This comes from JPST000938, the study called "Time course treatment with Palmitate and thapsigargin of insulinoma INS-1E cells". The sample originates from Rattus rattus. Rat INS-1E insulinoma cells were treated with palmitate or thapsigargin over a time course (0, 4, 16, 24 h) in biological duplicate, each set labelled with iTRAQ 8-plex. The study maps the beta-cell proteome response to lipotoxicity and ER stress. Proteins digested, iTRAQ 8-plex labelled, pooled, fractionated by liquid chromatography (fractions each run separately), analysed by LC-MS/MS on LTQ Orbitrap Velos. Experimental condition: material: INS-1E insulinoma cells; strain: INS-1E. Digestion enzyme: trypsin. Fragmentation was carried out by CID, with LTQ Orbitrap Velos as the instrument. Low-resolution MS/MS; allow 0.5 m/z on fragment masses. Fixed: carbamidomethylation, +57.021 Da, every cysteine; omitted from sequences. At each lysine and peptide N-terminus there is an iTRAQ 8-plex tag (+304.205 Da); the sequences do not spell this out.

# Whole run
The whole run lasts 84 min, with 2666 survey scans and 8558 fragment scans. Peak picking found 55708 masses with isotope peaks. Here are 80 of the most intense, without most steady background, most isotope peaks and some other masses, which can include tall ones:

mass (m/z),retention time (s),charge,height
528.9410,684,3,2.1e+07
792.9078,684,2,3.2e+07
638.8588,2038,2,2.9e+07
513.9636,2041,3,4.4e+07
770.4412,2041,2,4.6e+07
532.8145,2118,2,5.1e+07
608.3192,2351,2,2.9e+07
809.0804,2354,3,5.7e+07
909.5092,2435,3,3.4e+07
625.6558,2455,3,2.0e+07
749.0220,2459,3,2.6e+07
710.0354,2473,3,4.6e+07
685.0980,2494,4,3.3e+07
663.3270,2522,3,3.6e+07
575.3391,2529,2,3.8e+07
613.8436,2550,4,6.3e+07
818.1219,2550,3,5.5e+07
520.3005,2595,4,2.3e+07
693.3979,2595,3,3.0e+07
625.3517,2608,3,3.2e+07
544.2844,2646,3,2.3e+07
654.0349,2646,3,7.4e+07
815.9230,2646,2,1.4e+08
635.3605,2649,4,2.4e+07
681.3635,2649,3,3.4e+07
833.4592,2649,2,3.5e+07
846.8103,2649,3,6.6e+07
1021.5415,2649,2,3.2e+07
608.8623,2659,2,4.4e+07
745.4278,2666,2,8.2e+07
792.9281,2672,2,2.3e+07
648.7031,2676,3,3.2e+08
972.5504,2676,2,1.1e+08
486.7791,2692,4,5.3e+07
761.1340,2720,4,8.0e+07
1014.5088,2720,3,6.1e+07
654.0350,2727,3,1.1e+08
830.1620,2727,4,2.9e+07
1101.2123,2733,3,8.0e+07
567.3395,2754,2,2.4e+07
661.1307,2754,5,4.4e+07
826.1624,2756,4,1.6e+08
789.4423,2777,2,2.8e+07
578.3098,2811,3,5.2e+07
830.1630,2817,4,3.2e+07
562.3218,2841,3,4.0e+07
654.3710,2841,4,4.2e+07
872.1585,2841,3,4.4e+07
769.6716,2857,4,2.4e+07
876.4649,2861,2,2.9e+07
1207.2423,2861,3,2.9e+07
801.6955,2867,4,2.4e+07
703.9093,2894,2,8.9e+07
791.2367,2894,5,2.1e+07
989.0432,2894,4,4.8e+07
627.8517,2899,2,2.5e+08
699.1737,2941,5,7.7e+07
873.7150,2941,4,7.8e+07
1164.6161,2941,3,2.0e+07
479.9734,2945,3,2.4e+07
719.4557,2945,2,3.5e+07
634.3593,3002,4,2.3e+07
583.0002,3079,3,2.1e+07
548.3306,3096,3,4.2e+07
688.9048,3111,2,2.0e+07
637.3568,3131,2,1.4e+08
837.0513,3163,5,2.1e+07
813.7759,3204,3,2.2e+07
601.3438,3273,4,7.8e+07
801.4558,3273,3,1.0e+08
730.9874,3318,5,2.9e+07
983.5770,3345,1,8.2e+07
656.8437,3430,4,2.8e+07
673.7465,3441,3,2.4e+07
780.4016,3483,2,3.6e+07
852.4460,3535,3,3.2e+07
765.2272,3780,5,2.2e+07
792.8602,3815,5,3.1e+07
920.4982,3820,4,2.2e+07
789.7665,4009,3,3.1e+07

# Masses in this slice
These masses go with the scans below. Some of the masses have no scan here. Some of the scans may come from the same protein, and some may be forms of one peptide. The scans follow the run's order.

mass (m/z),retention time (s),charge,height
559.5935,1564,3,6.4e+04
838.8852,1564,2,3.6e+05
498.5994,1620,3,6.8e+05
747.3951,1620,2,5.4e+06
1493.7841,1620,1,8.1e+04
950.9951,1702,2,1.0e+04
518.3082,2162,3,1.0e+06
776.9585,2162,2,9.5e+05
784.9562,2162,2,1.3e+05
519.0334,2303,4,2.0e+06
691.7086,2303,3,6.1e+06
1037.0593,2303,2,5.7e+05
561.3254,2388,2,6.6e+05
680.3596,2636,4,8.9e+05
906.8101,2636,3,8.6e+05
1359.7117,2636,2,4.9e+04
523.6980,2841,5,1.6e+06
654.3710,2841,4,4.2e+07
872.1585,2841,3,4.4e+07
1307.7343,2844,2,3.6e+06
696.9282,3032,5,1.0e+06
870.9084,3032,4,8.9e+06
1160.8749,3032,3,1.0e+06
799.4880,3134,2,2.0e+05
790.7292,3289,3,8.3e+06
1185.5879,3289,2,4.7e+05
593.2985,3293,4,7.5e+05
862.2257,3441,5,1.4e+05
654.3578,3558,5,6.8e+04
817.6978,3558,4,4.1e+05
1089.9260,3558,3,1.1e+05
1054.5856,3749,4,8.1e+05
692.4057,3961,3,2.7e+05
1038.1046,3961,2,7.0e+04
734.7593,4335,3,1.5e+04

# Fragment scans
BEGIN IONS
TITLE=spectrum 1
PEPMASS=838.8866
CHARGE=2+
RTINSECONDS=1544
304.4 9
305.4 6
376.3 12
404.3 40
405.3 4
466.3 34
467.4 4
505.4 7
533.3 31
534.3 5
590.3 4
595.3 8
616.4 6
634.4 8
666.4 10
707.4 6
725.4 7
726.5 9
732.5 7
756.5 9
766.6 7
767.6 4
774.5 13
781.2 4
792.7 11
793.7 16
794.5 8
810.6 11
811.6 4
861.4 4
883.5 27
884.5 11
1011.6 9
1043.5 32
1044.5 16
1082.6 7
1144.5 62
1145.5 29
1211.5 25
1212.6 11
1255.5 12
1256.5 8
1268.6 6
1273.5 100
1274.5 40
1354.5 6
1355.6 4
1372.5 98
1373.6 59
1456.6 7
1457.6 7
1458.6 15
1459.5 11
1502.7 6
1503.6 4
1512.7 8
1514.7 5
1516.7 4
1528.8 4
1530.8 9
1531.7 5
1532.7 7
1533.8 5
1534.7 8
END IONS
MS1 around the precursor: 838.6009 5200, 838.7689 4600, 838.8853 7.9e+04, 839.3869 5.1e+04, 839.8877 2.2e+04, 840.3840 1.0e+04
Peptide matches:
#1 VETCGCAEGYAR | 0.99
Protein: Vacuolar protein sorting-associated protein 26C (Vps26c, A0A8I6A9V7, Rattus norvegicus)
Explained peaks:
376.3: a_1
404.3: b_1
405.3: b_1+i
466.3: y_4
467.4: y_4+i
505.4: a_2
533.3: b_2
534.3: b_2+i
595.3: y_5
616.4: b_3-H2O
634.4: b_3
666.4: y_6
794.5: b_4
883.5: y_8
884.5: y_8+i
1011.6: b_6
1043.5: y_9
1044.5: y_9+i
1082.6: b_7
1144.5: y_10
1145.5: y_10+i
1211.5: b_8
1212.6: b_8+i
1255.5: y_11-H2O
1268.6: b_9
1273.5: y_11
1274.5: y_11+i
1502.7: b_11
1503.6: b_11+i

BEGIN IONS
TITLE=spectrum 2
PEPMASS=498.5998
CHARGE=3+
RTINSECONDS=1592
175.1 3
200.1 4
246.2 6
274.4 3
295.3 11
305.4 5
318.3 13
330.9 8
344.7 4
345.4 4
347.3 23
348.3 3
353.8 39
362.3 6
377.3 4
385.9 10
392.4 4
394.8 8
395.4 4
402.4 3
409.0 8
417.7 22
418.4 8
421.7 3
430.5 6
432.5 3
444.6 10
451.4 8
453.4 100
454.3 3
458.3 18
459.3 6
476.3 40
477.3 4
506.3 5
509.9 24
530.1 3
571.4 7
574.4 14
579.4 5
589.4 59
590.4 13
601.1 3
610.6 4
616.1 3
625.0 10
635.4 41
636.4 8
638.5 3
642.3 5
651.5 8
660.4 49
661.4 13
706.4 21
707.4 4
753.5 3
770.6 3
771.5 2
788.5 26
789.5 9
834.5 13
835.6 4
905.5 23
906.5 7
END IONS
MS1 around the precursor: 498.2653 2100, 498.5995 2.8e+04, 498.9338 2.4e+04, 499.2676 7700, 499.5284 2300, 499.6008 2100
Peptide matches:
#1 SNEAQAIETAR | 0.99
Protein: Ubiquitin-conjugating enzyme E2 N (Ube2n, Q9EQX9, Rattus norvegicus)
Explained peaks:
175.1: y_1
246.2: y_2
295.3: y_5^2
318.3: b_3^2
330.9: y_6^2
347.3: y_3
353.8: b_4^2
385.9: y_7-H2O^2
392.4: b_1
394.8: y_7^2
417.7: b_5^2
453.4: b_6^2
458.3: y_4-H2O
476.3: y_4
477.3: y_4+i
506.3: b_2
509.9: b_7^2
571.4: y_5-H2O
574.4: b_8^2
589.4: y_5
590.4: y_5+i
625.0: b_9^2
635.4: b_3
636.4: b_3+i
660.4: y_6 or b_10^2
706.4: b_4
707.4: b_4+i
788.5: y_7
789.5: y_7+i
834.5: b_5
835.6: b_5+i
905.5: b_6
906.5: b_6+i

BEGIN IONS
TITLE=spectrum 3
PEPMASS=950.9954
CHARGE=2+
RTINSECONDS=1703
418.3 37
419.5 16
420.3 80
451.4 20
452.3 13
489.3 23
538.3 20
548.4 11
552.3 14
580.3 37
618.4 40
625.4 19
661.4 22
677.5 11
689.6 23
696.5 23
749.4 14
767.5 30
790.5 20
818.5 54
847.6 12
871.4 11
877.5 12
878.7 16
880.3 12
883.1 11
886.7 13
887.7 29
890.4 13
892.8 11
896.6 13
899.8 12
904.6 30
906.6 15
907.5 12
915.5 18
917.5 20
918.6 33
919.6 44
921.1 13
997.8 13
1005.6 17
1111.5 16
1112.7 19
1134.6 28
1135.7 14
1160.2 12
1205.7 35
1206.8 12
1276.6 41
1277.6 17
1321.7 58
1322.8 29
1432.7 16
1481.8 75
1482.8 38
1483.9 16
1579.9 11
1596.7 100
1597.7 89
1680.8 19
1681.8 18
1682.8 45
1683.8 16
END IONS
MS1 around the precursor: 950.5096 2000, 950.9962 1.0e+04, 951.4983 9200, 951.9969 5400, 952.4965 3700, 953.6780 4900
Peptide matches:
#1 DCPLNTEAASSK | 0.99
Protein: AP-1 complex subunit beta-1 (Ap1b1, P52303, Rattus norvegicus)
Explained peaks:
420.3: b_1
451.4: y_1
538.3: y_2
552.3: a_2
580.3: b_2
625.4: y_3
661.4: y_10^2
677.5: b_3
696.5: y_4
749.4: y_5-H2O
767.5: y_5
790.5: b_4
896.6: y_6
904.6: b_5
1005.6: b_6
1134.6: b_7
1135.7: b_7+i
1205.7: b_8
1206.8: b_8+i
1276.6: b_9
1277.6: b_9+i
1321.7: y_10
1322.8: y_10+i
1432.7: b_11-H2O
1481.8: y_11
1482.8: y_11+i

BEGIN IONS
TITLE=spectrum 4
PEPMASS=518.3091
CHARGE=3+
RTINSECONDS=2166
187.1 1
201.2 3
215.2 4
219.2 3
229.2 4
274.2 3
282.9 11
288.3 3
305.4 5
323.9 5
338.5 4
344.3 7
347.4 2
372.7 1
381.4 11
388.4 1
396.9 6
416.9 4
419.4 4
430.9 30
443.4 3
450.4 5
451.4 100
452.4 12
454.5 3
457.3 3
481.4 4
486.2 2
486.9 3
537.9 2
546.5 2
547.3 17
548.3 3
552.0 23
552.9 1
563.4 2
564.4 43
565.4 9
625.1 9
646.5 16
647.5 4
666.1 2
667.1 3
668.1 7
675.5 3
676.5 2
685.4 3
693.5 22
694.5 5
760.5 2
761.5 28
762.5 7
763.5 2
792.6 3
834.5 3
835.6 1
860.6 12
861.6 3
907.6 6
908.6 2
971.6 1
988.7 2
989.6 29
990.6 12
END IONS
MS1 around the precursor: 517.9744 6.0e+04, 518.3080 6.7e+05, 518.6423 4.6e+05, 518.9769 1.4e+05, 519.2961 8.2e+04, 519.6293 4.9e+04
Peptide matches:
#1 NQVDVEIK | 0.99
Protein: Rac GTPase-activating protein 1 (Racgap1, B2GV02, Rattus norvegicus)
Explained peaks:
282.9: y_2^2
381.4: b_4^2
396.9: y_4^2
419.4: b_1
430.9: b_5^2
451.4: y_1
452.4: y_1+i
454.5: y_5^2
547.3: b_2
548.3: b_2+i
552.0: b_7^2
564.4: y_2
565.4: y_2+i
646.5: b_3
647.5: b_3+i
675.5: y_3-H2O
693.5: y_3
694.5: y_3+i
761.5: b_4
762.5: b_4+i
792.6: y_4
860.6: b_5
861.6: b_5+i
907.6: y_5
908.6: y_5+i
989.6: b_6
990.6: b_6+i

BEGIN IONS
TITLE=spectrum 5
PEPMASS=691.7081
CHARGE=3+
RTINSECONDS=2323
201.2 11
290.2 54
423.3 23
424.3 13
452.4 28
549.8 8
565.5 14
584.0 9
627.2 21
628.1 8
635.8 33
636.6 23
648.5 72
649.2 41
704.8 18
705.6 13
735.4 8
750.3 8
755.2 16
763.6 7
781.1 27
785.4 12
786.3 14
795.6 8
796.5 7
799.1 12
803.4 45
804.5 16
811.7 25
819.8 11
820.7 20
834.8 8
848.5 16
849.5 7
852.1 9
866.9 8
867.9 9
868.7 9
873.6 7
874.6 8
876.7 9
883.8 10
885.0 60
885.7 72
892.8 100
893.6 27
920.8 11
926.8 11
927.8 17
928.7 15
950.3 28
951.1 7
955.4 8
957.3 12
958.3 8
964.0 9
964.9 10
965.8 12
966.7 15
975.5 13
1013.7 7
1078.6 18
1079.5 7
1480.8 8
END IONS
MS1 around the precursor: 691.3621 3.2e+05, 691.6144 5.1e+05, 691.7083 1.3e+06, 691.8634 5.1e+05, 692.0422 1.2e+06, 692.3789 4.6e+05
Peptide matches:
#1 FLTKGDNNAVDDR | 0.99
Protein: Signal peptidase complex catalytic subunit SEC11A (Sec11a, P42667, Rattus norvegicus)
Explained peaks:
290.2: y_2
452.4: b_1
549.8: b_4^2
565.5: b_2
627.2: b_6-H2O^2
635.8: b_6^2
648.5: b_3-H2O
704.8: y_10^2
750.3: b_8^2
755.2: y_11^2
785.4: b_9^2 or y_7-H2O
803.4: y_7
804.5: y_7+i
811.7: y_12^2
834.8: b_10^2
883.8: b_11-H2O^2
892.8: b_11^2
950.3: b_12^2
975.5: y_9
1480.8: b_8-H2O

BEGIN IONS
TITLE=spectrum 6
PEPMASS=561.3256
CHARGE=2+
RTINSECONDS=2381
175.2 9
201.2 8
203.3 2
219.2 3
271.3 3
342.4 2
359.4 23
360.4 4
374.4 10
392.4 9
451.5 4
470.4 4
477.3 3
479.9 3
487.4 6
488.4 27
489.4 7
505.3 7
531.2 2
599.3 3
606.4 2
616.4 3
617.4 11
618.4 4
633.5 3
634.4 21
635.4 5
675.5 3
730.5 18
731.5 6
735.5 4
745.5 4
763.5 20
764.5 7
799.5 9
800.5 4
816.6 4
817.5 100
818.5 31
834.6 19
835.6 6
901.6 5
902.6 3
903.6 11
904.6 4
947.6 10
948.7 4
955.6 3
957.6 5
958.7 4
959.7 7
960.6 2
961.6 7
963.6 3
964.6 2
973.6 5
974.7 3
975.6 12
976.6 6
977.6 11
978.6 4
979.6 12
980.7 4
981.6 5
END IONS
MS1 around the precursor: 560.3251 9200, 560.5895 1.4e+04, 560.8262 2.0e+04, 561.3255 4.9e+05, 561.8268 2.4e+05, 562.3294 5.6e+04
Peptide matches:
#1 SLEEALR | 0.80
#2 SLEEAIR | 0.20
Leucine and isoleucine cannot be told apart here.
Protein: Prostaglandin reductase 1 (Ptgr1, P97584, Rattus norvegicus) (or a close relative)
Explained peaks (first sequence):
175.2: y_1
271.3: y_2-NH3
359.4: y_3
360.4: y_3+i
392.4: b_1
470.4: y_4-H2O
477.3: a_2
487.4: b_2-H2O
488.4: y_4
489.4: y_4+i
505.3: b_2
599.3: y_5-H2O
606.4: a_3
616.4: b_3-H2O
617.4: y_5
618.4: y_5+i
634.4: b_3
635.4: b_3+i
730.5: y_6
731.5: y_6+i
735.5: a_4
745.5: b_4-H2O
763.5: b_4
764.5: b_4+i
816.6: b_5-H2O
817.5: b_5-NH3
818.5: b_5-NH3+i
834.6: b_5
835.6: b_5+i
947.6: b_6
948.7: b_6+i

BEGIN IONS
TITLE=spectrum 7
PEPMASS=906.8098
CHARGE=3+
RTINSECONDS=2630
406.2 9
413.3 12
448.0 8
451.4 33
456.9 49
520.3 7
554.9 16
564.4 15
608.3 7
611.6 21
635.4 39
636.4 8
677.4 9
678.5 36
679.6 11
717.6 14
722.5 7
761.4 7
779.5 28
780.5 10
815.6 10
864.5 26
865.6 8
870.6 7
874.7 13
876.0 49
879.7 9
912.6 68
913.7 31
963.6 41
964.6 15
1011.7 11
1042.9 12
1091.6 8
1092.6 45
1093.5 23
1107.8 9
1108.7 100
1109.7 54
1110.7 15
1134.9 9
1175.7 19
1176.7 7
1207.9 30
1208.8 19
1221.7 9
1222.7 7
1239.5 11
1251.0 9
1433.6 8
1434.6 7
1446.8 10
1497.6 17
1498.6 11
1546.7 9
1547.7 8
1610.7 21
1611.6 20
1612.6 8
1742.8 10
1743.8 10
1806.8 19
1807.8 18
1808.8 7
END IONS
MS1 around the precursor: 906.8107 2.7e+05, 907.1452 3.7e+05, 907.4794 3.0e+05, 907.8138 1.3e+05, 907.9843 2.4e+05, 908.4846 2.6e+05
Peptide matches:
#1 SQDSGIAEM(+15.99)EELPVPHNIK | 0.99
Protein: Phytanoyl-CoA hydroxylase-interacting protein-like (Phyhipl, Q6AYN4, Rattus norvegicus)
Explained peaks:
451.4: y_1
456.9: y_5^2
520.3: b_2
554.9: y_7^2
564.4: y_2
611.6: y_8^2 or b_9-H2O^2
635.4: b_3
636.4: b_3+i
678.5: y_3
679.6: y_3+i
722.5: b_4
761.4: b_5-H2O
779.5: b_5
780.5: b_5+i
815.6: y_4
864.5: a_6
912.6: y_5
913.7: y_5+i
963.6: b_7
964.6: b_7+i
1011.7: y_6
1042.9: y_16^2
1092.6: b_8
1093.5: b_8+i
1108.7: y_7
1109.7: y_7+i
1134.9: b_18^2
1221.7: y_8
1222.7: y_8+i
1239.5: b_9
1497.6: b_11
1498.6: b_11+i
1610.7: b_12
1611.6: b_12+i
1806.8: b_14
1807.8: b_14+i

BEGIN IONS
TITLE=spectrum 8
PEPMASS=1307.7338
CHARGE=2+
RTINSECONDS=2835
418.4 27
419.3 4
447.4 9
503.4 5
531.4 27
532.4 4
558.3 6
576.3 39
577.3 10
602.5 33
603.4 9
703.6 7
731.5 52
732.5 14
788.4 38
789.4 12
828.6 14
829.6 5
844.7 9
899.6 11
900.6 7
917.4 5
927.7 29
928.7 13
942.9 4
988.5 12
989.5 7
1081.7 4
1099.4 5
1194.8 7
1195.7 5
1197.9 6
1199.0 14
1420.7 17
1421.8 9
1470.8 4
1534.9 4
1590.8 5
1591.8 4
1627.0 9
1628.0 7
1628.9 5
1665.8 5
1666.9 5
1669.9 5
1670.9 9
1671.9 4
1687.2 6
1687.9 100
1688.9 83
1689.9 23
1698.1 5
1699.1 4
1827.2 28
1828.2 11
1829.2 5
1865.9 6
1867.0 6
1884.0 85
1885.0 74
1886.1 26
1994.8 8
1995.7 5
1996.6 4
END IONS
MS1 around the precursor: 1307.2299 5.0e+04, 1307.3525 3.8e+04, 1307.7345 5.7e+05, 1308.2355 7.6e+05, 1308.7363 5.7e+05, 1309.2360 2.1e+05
Peptide matches:
#1 LLAEPVPGIKAEPDESNAR | 0.99
Protein: Ubiquitin-conjugating enzyme E2 N (Ube2n, Q9EQX9, Rattus norvegicus)
Explained peaks:
418.4: b_1
419.3: b_1+i
447.4: y_4
503.4: a_2
531.4: b_2
532.4: b_2+i
558.3: y_5-H2O
576.3: y_5
577.3: y_5+i
602.5: b_3
603.4: b_3+i
703.6: a_4
731.5: b_4
732.5: b_4+i
788.4: y_7
789.4: y_7+i
828.6: b_5
829.6: b_5+i
844.7: y_13^2
899.6: a_6
917.4: y_8
927.7: b_6
928.7: b_6+i
942.9: y_15^2
988.5: y_9
989.5: y_9+i
1081.7: b_8
1099.4: y_18^2
1194.8: b_9
1195.7: b_9+i
1420.7: y_10
1421.8: y_10+i
1590.8: y_12
1591.8: y_12+i
1627.0: b_10
1628.0: b_10+i
1669.9: y_13-H2O
1670.9: y_13-NH3
1671.9: y_13-NH3+i
1687.9: y_13
1688.9: y_13+i
1698.1: b_11
1699.1: b_11+i
1827.2: b_12
1828.2: b_12+i
1865.9: y_15-H2O
1884.0: y_15
1885.0: y_15+i

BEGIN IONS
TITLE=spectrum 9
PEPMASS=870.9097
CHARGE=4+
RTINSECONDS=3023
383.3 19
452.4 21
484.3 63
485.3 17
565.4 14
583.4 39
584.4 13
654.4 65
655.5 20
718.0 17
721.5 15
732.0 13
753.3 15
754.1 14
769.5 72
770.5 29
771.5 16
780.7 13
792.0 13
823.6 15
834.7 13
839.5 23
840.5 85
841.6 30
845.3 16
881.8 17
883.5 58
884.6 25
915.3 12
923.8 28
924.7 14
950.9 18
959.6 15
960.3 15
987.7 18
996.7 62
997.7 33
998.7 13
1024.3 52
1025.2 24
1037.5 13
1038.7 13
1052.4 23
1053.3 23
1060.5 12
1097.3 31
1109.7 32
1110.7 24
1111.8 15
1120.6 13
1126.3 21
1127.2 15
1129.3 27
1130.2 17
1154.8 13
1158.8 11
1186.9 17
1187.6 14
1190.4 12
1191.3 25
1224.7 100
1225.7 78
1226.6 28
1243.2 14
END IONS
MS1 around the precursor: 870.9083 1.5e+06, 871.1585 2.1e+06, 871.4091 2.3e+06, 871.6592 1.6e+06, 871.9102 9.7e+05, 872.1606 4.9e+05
Peptide matches:
#1 FLSCALIDPTHEGTAEGM(+15.99)ENM(+15.99)ADAVTHAR | 0.99
Protein: Golgi brefeldin A resistant guanine nucleotide exchange factor 1 (Gbf1, F1M8X9, Rattus norvegicus)
Explained peaks:
383.3: y_3
452.4: b_1
484.3: y_4
485.3: y_4+i
565.4: b_2
583.4: y_5
584.4: y_5+i
654.4: y_6
655.5: y_6+i
718.0: y_13^2
769.5: y_7
770.5: y_7+i
780.7: b_11^2
840.5: y_8
841.6: y_8+i
845.3: b_12^2
883.5: b_5
884.6: b_5+i
959.6: b_15^2
996.7: b_6
997.7: b_6+i
1024.3: b_16^2
1109.7: b_7
1110.7: b_7+i
1126.3: b_18^2
1129.3: y_21^2
1186.9: y_22^2
1224.7: b_8
1225.7: b_8+i
1243.2: y_23^2

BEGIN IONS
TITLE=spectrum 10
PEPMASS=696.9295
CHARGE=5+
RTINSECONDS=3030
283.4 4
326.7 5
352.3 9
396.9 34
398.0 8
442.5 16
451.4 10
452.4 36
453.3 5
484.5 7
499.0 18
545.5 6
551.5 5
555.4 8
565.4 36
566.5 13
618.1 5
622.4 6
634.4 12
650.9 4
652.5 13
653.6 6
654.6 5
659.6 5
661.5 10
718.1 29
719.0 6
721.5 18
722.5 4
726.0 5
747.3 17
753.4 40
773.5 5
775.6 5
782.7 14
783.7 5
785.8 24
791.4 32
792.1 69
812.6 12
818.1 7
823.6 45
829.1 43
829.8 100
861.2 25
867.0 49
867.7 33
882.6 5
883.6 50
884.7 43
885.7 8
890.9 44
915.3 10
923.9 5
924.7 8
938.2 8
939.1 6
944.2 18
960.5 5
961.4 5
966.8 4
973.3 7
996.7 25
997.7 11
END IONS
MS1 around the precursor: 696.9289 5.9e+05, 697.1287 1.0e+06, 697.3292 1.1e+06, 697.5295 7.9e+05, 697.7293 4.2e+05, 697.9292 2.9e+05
The same neutral mass as scan 9, at another charge and at about the same time. Shared peaks include scan 9's b_1, b_2, b_5, b_6, y_4 and y_13^2.
Peptide matches:
#1 FLSCALIDPTHEGTAEGM(+15.99)ENM(+15.99)ADAVTHAR | 0.99
Protein: Golgi brefeldin A resistant guanine nucleotide exchange factor 1 (Gbf1, F1M8X9, Rattus norvegicus)
Explained peaks:
442.5: b_5^2
452.4: b_1
453.3: b_1+i
484.5: y_4
499.0: b_6^2
551.5: y_10^2
565.4: b_2
566.5: b_2+i
634.4: b_3-H2O
652.5: b_3
653.6: b_3+i
661.5: b_9^2
718.1: y_13^2
753.4: y_21^3
782.7: y_14^2
791.4: y_22^3
812.6: b_4
818.1: y_15^2
829.1: y_23^3
867.0: y_24^3
883.6: b_5
890.9: y_25^3
915.3: b_14-H2O^2
996.7: b_6
997.7: b_6+i

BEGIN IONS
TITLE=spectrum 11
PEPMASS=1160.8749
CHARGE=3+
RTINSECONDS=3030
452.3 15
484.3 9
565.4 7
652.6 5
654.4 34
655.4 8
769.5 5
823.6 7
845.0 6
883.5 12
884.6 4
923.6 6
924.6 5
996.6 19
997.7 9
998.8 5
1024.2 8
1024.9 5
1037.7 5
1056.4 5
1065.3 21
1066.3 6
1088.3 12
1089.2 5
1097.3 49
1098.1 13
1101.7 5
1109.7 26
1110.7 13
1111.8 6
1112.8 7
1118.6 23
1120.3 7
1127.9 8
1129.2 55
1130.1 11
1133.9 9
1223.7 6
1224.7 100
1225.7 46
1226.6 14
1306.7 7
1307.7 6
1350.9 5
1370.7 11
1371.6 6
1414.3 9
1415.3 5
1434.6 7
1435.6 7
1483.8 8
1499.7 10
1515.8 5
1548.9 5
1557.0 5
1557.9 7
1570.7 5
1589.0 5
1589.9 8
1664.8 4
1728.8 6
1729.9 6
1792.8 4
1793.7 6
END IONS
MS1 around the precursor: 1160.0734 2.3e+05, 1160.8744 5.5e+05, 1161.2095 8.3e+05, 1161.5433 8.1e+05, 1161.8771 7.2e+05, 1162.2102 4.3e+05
The same neutral mass as scan 9, in a different charge state and at about the same time. Shared peaks include scan 9's b_7, b_8, b_12^2, b_16^2, y_4, y_6, y_7 and y_21^2.
Peptide matches:
#1 FLSCALIDPTHEGTAEGM(+15.99)ENM(+15.99)ADAVTHAR | 0.99
Protein: Golgi brefeldin A resistant guanine nucleotide exchange factor 1 (Gbf1, F1M8X9, Rattus norvegicus)
Explained peaks:
452.3: b_1
484.3: y_4
652.6: b_3
654.4: y_6
655.4: y_6+i
769.5: y_7
845.0: b_12^2
883.5: b_5
884.6: b_5+i
996.6: b_6
997.7: b_6+i
1024.2: b_16^2
1109.7: b_7
1110.7: b_7+i
1129.2: y_21^2
1224.7: b_8
1225.7: b_8+i
1414.3: b_23^2
1434.6: y_13
1435.6: y_13+i
1792.8: y_17
1793.7: y_17+i

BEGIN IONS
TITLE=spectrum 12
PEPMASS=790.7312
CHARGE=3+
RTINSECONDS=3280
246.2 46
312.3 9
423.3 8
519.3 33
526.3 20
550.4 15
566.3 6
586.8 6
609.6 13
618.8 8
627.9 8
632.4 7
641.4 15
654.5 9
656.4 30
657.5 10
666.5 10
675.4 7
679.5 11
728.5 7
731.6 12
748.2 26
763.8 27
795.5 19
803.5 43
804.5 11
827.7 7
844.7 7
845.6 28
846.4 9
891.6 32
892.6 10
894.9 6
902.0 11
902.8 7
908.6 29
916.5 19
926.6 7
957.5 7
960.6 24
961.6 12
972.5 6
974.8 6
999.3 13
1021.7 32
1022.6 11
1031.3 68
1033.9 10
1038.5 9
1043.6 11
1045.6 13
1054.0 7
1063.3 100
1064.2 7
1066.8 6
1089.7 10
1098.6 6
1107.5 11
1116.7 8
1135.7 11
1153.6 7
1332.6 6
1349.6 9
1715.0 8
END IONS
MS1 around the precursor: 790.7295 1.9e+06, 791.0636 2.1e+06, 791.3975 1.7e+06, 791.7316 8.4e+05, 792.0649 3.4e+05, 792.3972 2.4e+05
Peptide matches:
#1 NM(+15.99)LLVM(+15.99)DTAEIFHSADAR | 0.99
Protein: Golgi brefeldin A resistant guanine nucleotide exchange factor 1 (Gbf1, F1M8X9, Rattus norvegicus)
Explained peaks:
246.2: y_2
519.3: y_5
566.3: b_2
609.6: y_11^2
627.9: b_8^2
654.5: b_9-H2O^2
656.4: y_6
657.5: y_6+i
679.5: b_3
731.6: y_13-H2O^2
803.5: y_7
804.5: y_7+i
891.6: b_5
892.6: b_5+i
916.5: y_8
926.6: b_13^2
1021.7: b_6-NH3
1022.6: b_6-NH3+i
1038.5: b_6
1045.6: y_9
1063.3: b_16^2
1089.7: b_17-H2O^2
1116.7: y_10
1135.7: b_7-H2O
1153.6: b_7
1332.6: y_12
1715.0: b_12

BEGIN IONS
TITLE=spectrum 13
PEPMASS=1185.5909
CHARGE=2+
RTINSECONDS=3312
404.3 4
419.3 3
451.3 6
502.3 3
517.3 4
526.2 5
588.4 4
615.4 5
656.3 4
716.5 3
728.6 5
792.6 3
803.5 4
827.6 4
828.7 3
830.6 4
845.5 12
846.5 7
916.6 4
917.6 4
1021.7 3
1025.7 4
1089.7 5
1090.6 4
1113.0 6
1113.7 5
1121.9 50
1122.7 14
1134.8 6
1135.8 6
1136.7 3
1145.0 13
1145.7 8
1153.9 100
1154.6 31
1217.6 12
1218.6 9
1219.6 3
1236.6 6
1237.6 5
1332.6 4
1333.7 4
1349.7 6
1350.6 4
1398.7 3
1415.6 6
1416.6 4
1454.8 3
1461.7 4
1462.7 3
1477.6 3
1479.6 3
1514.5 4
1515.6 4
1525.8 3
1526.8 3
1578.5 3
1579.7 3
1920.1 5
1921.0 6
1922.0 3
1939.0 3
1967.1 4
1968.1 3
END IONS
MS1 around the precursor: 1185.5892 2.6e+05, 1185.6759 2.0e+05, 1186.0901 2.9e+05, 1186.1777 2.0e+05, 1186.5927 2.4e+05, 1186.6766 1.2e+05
Same neutral mass as scan 12, in a different charge state. The peaks in common include that scan's b_7, y_6, y_7, y_8 and y_12.
Peptide matches:
#1 NM(+15.99)LLVM(+15.99)DTAEIFHSADAR | 0.99
Protein: Golgi brefeldin A resistant guanine nucleotide exchange factor 1 (Gbf1, F1M8X9, Rattus norvegicus)
Explained peaks:
419.3: b_1
502.3: y_5-NH3
656.3: y_6
792.6: b_4
803.5: y_7
916.6: y_8
1153.9: b_7
1217.6: y_11
1218.6: y_11+i
1236.6: b_8-H2O
1332.6: y_12
1333.7: y_12+i
1454.8: b_10
1461.7: y_13-H2O
1479.6: y_13
1939.0: b_14

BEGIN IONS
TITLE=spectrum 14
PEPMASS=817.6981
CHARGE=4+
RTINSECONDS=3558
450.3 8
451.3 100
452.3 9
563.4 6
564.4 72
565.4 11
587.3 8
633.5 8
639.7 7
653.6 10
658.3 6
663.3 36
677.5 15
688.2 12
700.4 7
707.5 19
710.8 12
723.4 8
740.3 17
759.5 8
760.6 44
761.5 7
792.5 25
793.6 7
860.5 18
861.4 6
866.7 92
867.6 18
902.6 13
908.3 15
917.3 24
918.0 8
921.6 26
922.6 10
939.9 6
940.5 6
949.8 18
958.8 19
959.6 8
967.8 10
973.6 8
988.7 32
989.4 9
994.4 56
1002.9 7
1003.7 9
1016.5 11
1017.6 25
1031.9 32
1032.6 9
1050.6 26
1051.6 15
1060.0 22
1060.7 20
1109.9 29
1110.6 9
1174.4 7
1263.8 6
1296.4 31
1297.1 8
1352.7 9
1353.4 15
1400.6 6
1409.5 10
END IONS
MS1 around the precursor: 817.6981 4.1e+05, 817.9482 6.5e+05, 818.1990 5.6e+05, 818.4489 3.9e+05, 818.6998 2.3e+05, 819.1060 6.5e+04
Peptide matches:
#1 YLVQHNM(+15.99)VDVLVTTAGGVEEDLIK | 0.98
Protein: Deoxyhypusine synthase (Dhps, Q6AY53, Rattus norvegicus)
Explained peaks:
451.3: y_1
452.3: y_1+i
563.4: b_2-H2O
564.4: y_2
565.4: y_2+i
653.6: b_8^2
677.5: y_3
710.8: b_9^2
760.6: b_10^2
792.5: y_4
793.6: y_4+i
866.7: b_12^2
917.3: b_13^2
921.6: y_5
922.6: y_5+i
967.8: b_14^2
1002.9: b_15^2
1031.9: y_17^2 or b_16^2
1032.6: y_6-H2O
1050.6: y_6
1051.6: y_6+i
1060.0: b_17^2
1109.9: b_18^2
1174.4: b_19^2
1263.8: y_9
1296.4: b_21^2
1352.7: b_22^2
1409.5: b_23^2

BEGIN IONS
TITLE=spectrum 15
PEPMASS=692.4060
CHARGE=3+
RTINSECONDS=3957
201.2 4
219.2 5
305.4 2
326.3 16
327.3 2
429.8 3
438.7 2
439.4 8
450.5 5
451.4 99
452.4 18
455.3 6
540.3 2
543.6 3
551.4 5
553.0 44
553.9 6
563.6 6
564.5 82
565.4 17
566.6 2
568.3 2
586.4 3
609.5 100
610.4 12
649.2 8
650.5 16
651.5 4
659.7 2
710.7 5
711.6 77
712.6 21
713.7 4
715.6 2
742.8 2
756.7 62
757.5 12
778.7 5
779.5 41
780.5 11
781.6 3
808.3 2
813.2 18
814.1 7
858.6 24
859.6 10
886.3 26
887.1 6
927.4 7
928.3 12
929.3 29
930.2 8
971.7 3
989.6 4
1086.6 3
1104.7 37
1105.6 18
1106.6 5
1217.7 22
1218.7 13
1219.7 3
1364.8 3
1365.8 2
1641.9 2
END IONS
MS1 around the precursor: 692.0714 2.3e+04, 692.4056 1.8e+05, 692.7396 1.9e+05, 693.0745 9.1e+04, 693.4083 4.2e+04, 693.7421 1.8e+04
Peptide matches:
#1 M(+15.99)VVEPLDLFFLK | 0.99
Protein: Proline rich protein 2-like 1 (Prp2l1, F1MAE5, Rattus norvegicus)
Explained peaks:
429.8: y_4^2
451.4: y_1
551.4: b_2
553.0: b_7^2
564.5: y_2
565.4: y_2+i
609.5: b_8^2
649.2: y_8^2
650.5: b_3
651.5: b_3+i
711.6: y_3
712.6: y_3+i
756.7: b_10^2
779.5: b_4
780.5: b_4+i
813.2: b_11^2
858.6: y_4
859.6: y_4+i
971.7: y_5
989.6: b_6
1104.7: b_7
1105.6: b_7+i
1217.7: b_8
1218.7: b_8+i
1364.8: b_9
1365.8: b_9+i

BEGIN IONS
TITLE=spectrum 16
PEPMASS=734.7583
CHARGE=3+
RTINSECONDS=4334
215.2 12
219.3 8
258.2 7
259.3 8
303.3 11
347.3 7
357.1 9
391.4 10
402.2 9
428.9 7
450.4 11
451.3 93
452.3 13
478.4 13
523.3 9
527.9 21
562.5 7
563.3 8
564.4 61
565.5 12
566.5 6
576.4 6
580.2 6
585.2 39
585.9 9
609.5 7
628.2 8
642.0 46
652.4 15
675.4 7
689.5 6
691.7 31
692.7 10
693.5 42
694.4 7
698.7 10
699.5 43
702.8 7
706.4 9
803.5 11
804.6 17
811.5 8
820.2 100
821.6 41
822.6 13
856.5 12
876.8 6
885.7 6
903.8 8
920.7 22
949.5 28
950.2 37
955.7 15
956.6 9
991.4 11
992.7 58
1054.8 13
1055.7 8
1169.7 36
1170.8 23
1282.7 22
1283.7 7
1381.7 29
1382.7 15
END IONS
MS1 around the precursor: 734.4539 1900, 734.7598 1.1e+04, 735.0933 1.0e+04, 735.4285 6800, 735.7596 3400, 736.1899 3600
Peptide matches:
#1 SFLGM(+15.99)VVDIVQELK | 0.99
Protein: Pyridoxal kinase (Pdxk, O35331, Rattus norvegicus)
Explained peaks:
347.3: y_3^2
428.9: b_5^2
451.3: y_1
452.3: y_1+i
478.4: b_6^2
527.9: b_7^2
564.4: y_2
565.5: y_2+i
576.4: b_8-H2O^2
585.2: b_8^2
642.0: b_9^2
652.4: b_3
675.4: y_3-H2O
691.7: b_10^2
693.5: y_3
694.4: y_3+i
803.5: y_4-H2O
820.2: b_12^2
821.6: y_4
822.6: y_4+i
856.5: b_5
876.8: b_13^2
920.7: y_5
955.7: b_6
956.6: b_6+i
1169.7: b_8
1170.8: b_8+i
1282.7: b_9
1283.7: b_9+i
1381.7: b_10
1382.7: b_10+i

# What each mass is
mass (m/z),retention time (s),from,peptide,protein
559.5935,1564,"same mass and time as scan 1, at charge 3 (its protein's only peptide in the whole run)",VETCGCAEGYAR,Vps26c (rests on one peptide)
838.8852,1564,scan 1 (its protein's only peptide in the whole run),VETCGCAEGYAR,Vps26c (rests on one peptide)
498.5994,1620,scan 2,SNEAQAIETAR,Ube2n
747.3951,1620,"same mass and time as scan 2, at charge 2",SNEAQAIETAR,Ube2n
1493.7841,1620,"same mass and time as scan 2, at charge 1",SNEAQAIETAR,Ube2n
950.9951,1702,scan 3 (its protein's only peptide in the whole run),DCPLNTEAASSK,Ap1b1 (rests on one peptide)
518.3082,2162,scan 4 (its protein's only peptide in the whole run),NQVDVEIK,Racgap1 (rests on one peptide)
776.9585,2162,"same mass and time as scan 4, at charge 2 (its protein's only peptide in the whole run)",NQVDVEIK,Racgap1 (rests on one peptide)
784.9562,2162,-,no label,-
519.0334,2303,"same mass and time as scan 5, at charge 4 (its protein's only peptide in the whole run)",FLTKGDNNAVDDR,Sec11a (rests on one peptide)
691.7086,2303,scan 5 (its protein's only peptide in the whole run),FLTKGDNNAVDDR,Sec11a (rests on one peptide)
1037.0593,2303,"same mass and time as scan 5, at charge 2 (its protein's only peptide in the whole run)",FLTKGDNNAVDDR,Sec11a (rests on one peptide)
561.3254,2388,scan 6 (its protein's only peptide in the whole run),SLEEALR (I or L uncertain),Ptgr1 (or a close relative) (rests on one peptide)
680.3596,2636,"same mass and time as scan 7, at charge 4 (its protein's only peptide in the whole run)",SQDSGIAEM(+15.99)EELPVPHNIK,Phyhipl (rests on one peptide)
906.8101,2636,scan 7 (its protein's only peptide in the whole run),SQDSGIAEM(+15.99)EELPVPHNIK,Phyhipl (rests on one peptide)
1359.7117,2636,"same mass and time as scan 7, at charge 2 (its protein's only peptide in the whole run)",SQDSGIAEM(+15.99)EELPVPHNIK,Phyhipl (rests on one peptide)
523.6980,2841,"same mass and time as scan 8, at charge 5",LLAEPVPGIKAEPDESNAR,Ube2n
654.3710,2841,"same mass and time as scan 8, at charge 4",LLAEPVPGIKAEPDESNAR,Ube2n
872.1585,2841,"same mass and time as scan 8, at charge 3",LLAEPVPGIKAEPDESNAR,Ube2n
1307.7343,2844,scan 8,LLAEPVPGIKAEPDESNAR,Ube2n
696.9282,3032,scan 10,FLSCALIDPTHEGTAEGM(+15.99)ENM(+15.99)ADAVTHAR,Gbf1
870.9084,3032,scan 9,FLSCALIDPTHEGTAEGM(+15.99)ENM(+15.99)ADAVTHAR,Gbf1
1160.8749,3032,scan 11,FLSCALIDPTHEGTAEGM(+15.99)ENM(+15.99)ADAVTHAR,Gbf1
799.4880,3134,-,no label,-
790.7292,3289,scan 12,NM(+15.99)LLVM(+15.99)DTAEIFHSADAR,Gbf1
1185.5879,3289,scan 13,NM(+15.99)LLVM(+15.99)DTAEIFHSADAR,Gbf1
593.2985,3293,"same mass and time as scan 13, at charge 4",NM(+15.99)LLVM(+15.99)DTAEIFHSADAR,Gbf1
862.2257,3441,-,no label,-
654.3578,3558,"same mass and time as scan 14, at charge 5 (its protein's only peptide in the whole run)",YLVQHNM(+15.99)VDVLVTTAGGVEEDLIK,Dhps (rests on one peptide)
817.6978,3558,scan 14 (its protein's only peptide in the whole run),YLVQHNM(+15.99)VDVLVTTAGGVEEDLIK,Dhps (rests on one peptide)
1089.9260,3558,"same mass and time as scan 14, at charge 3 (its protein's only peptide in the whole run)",YLVQHNM(+15.99)VDVLVTTAGGVEEDLIK,Dhps (rests on one peptide)
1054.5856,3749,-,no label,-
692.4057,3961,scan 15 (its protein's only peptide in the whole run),M(+15.99)VVEPLDLFFLK,Prp2l1 (rests on one peptide)
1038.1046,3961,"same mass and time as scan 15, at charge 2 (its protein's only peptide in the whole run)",M(+15.99)VVEPLDLFFLK,Prp2l1 (rests on one peptide)
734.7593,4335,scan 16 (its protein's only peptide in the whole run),SFLGM(+15.99)VVDIVQELK,Pdxk (rests on one peptide)

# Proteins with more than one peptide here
- Scans 2 and 8: 2 peptides of Ubiquitin-conjugating enzyme E2 N (Ube2n, Q9EQX9, Rattus norvegicus). These scans cover residues 15-33 and 131-141 of its 152 residues.
- Scans 9, 10, 11, 12 and 13: 2 peptides of Golgi brefeldin A resistant guanine nucleotide exchange factor 1 (Gbf1, F1M8X9, Rattus norvegicus). These scans cover residues 92-120 and 1676-1693 of its 1862 residues.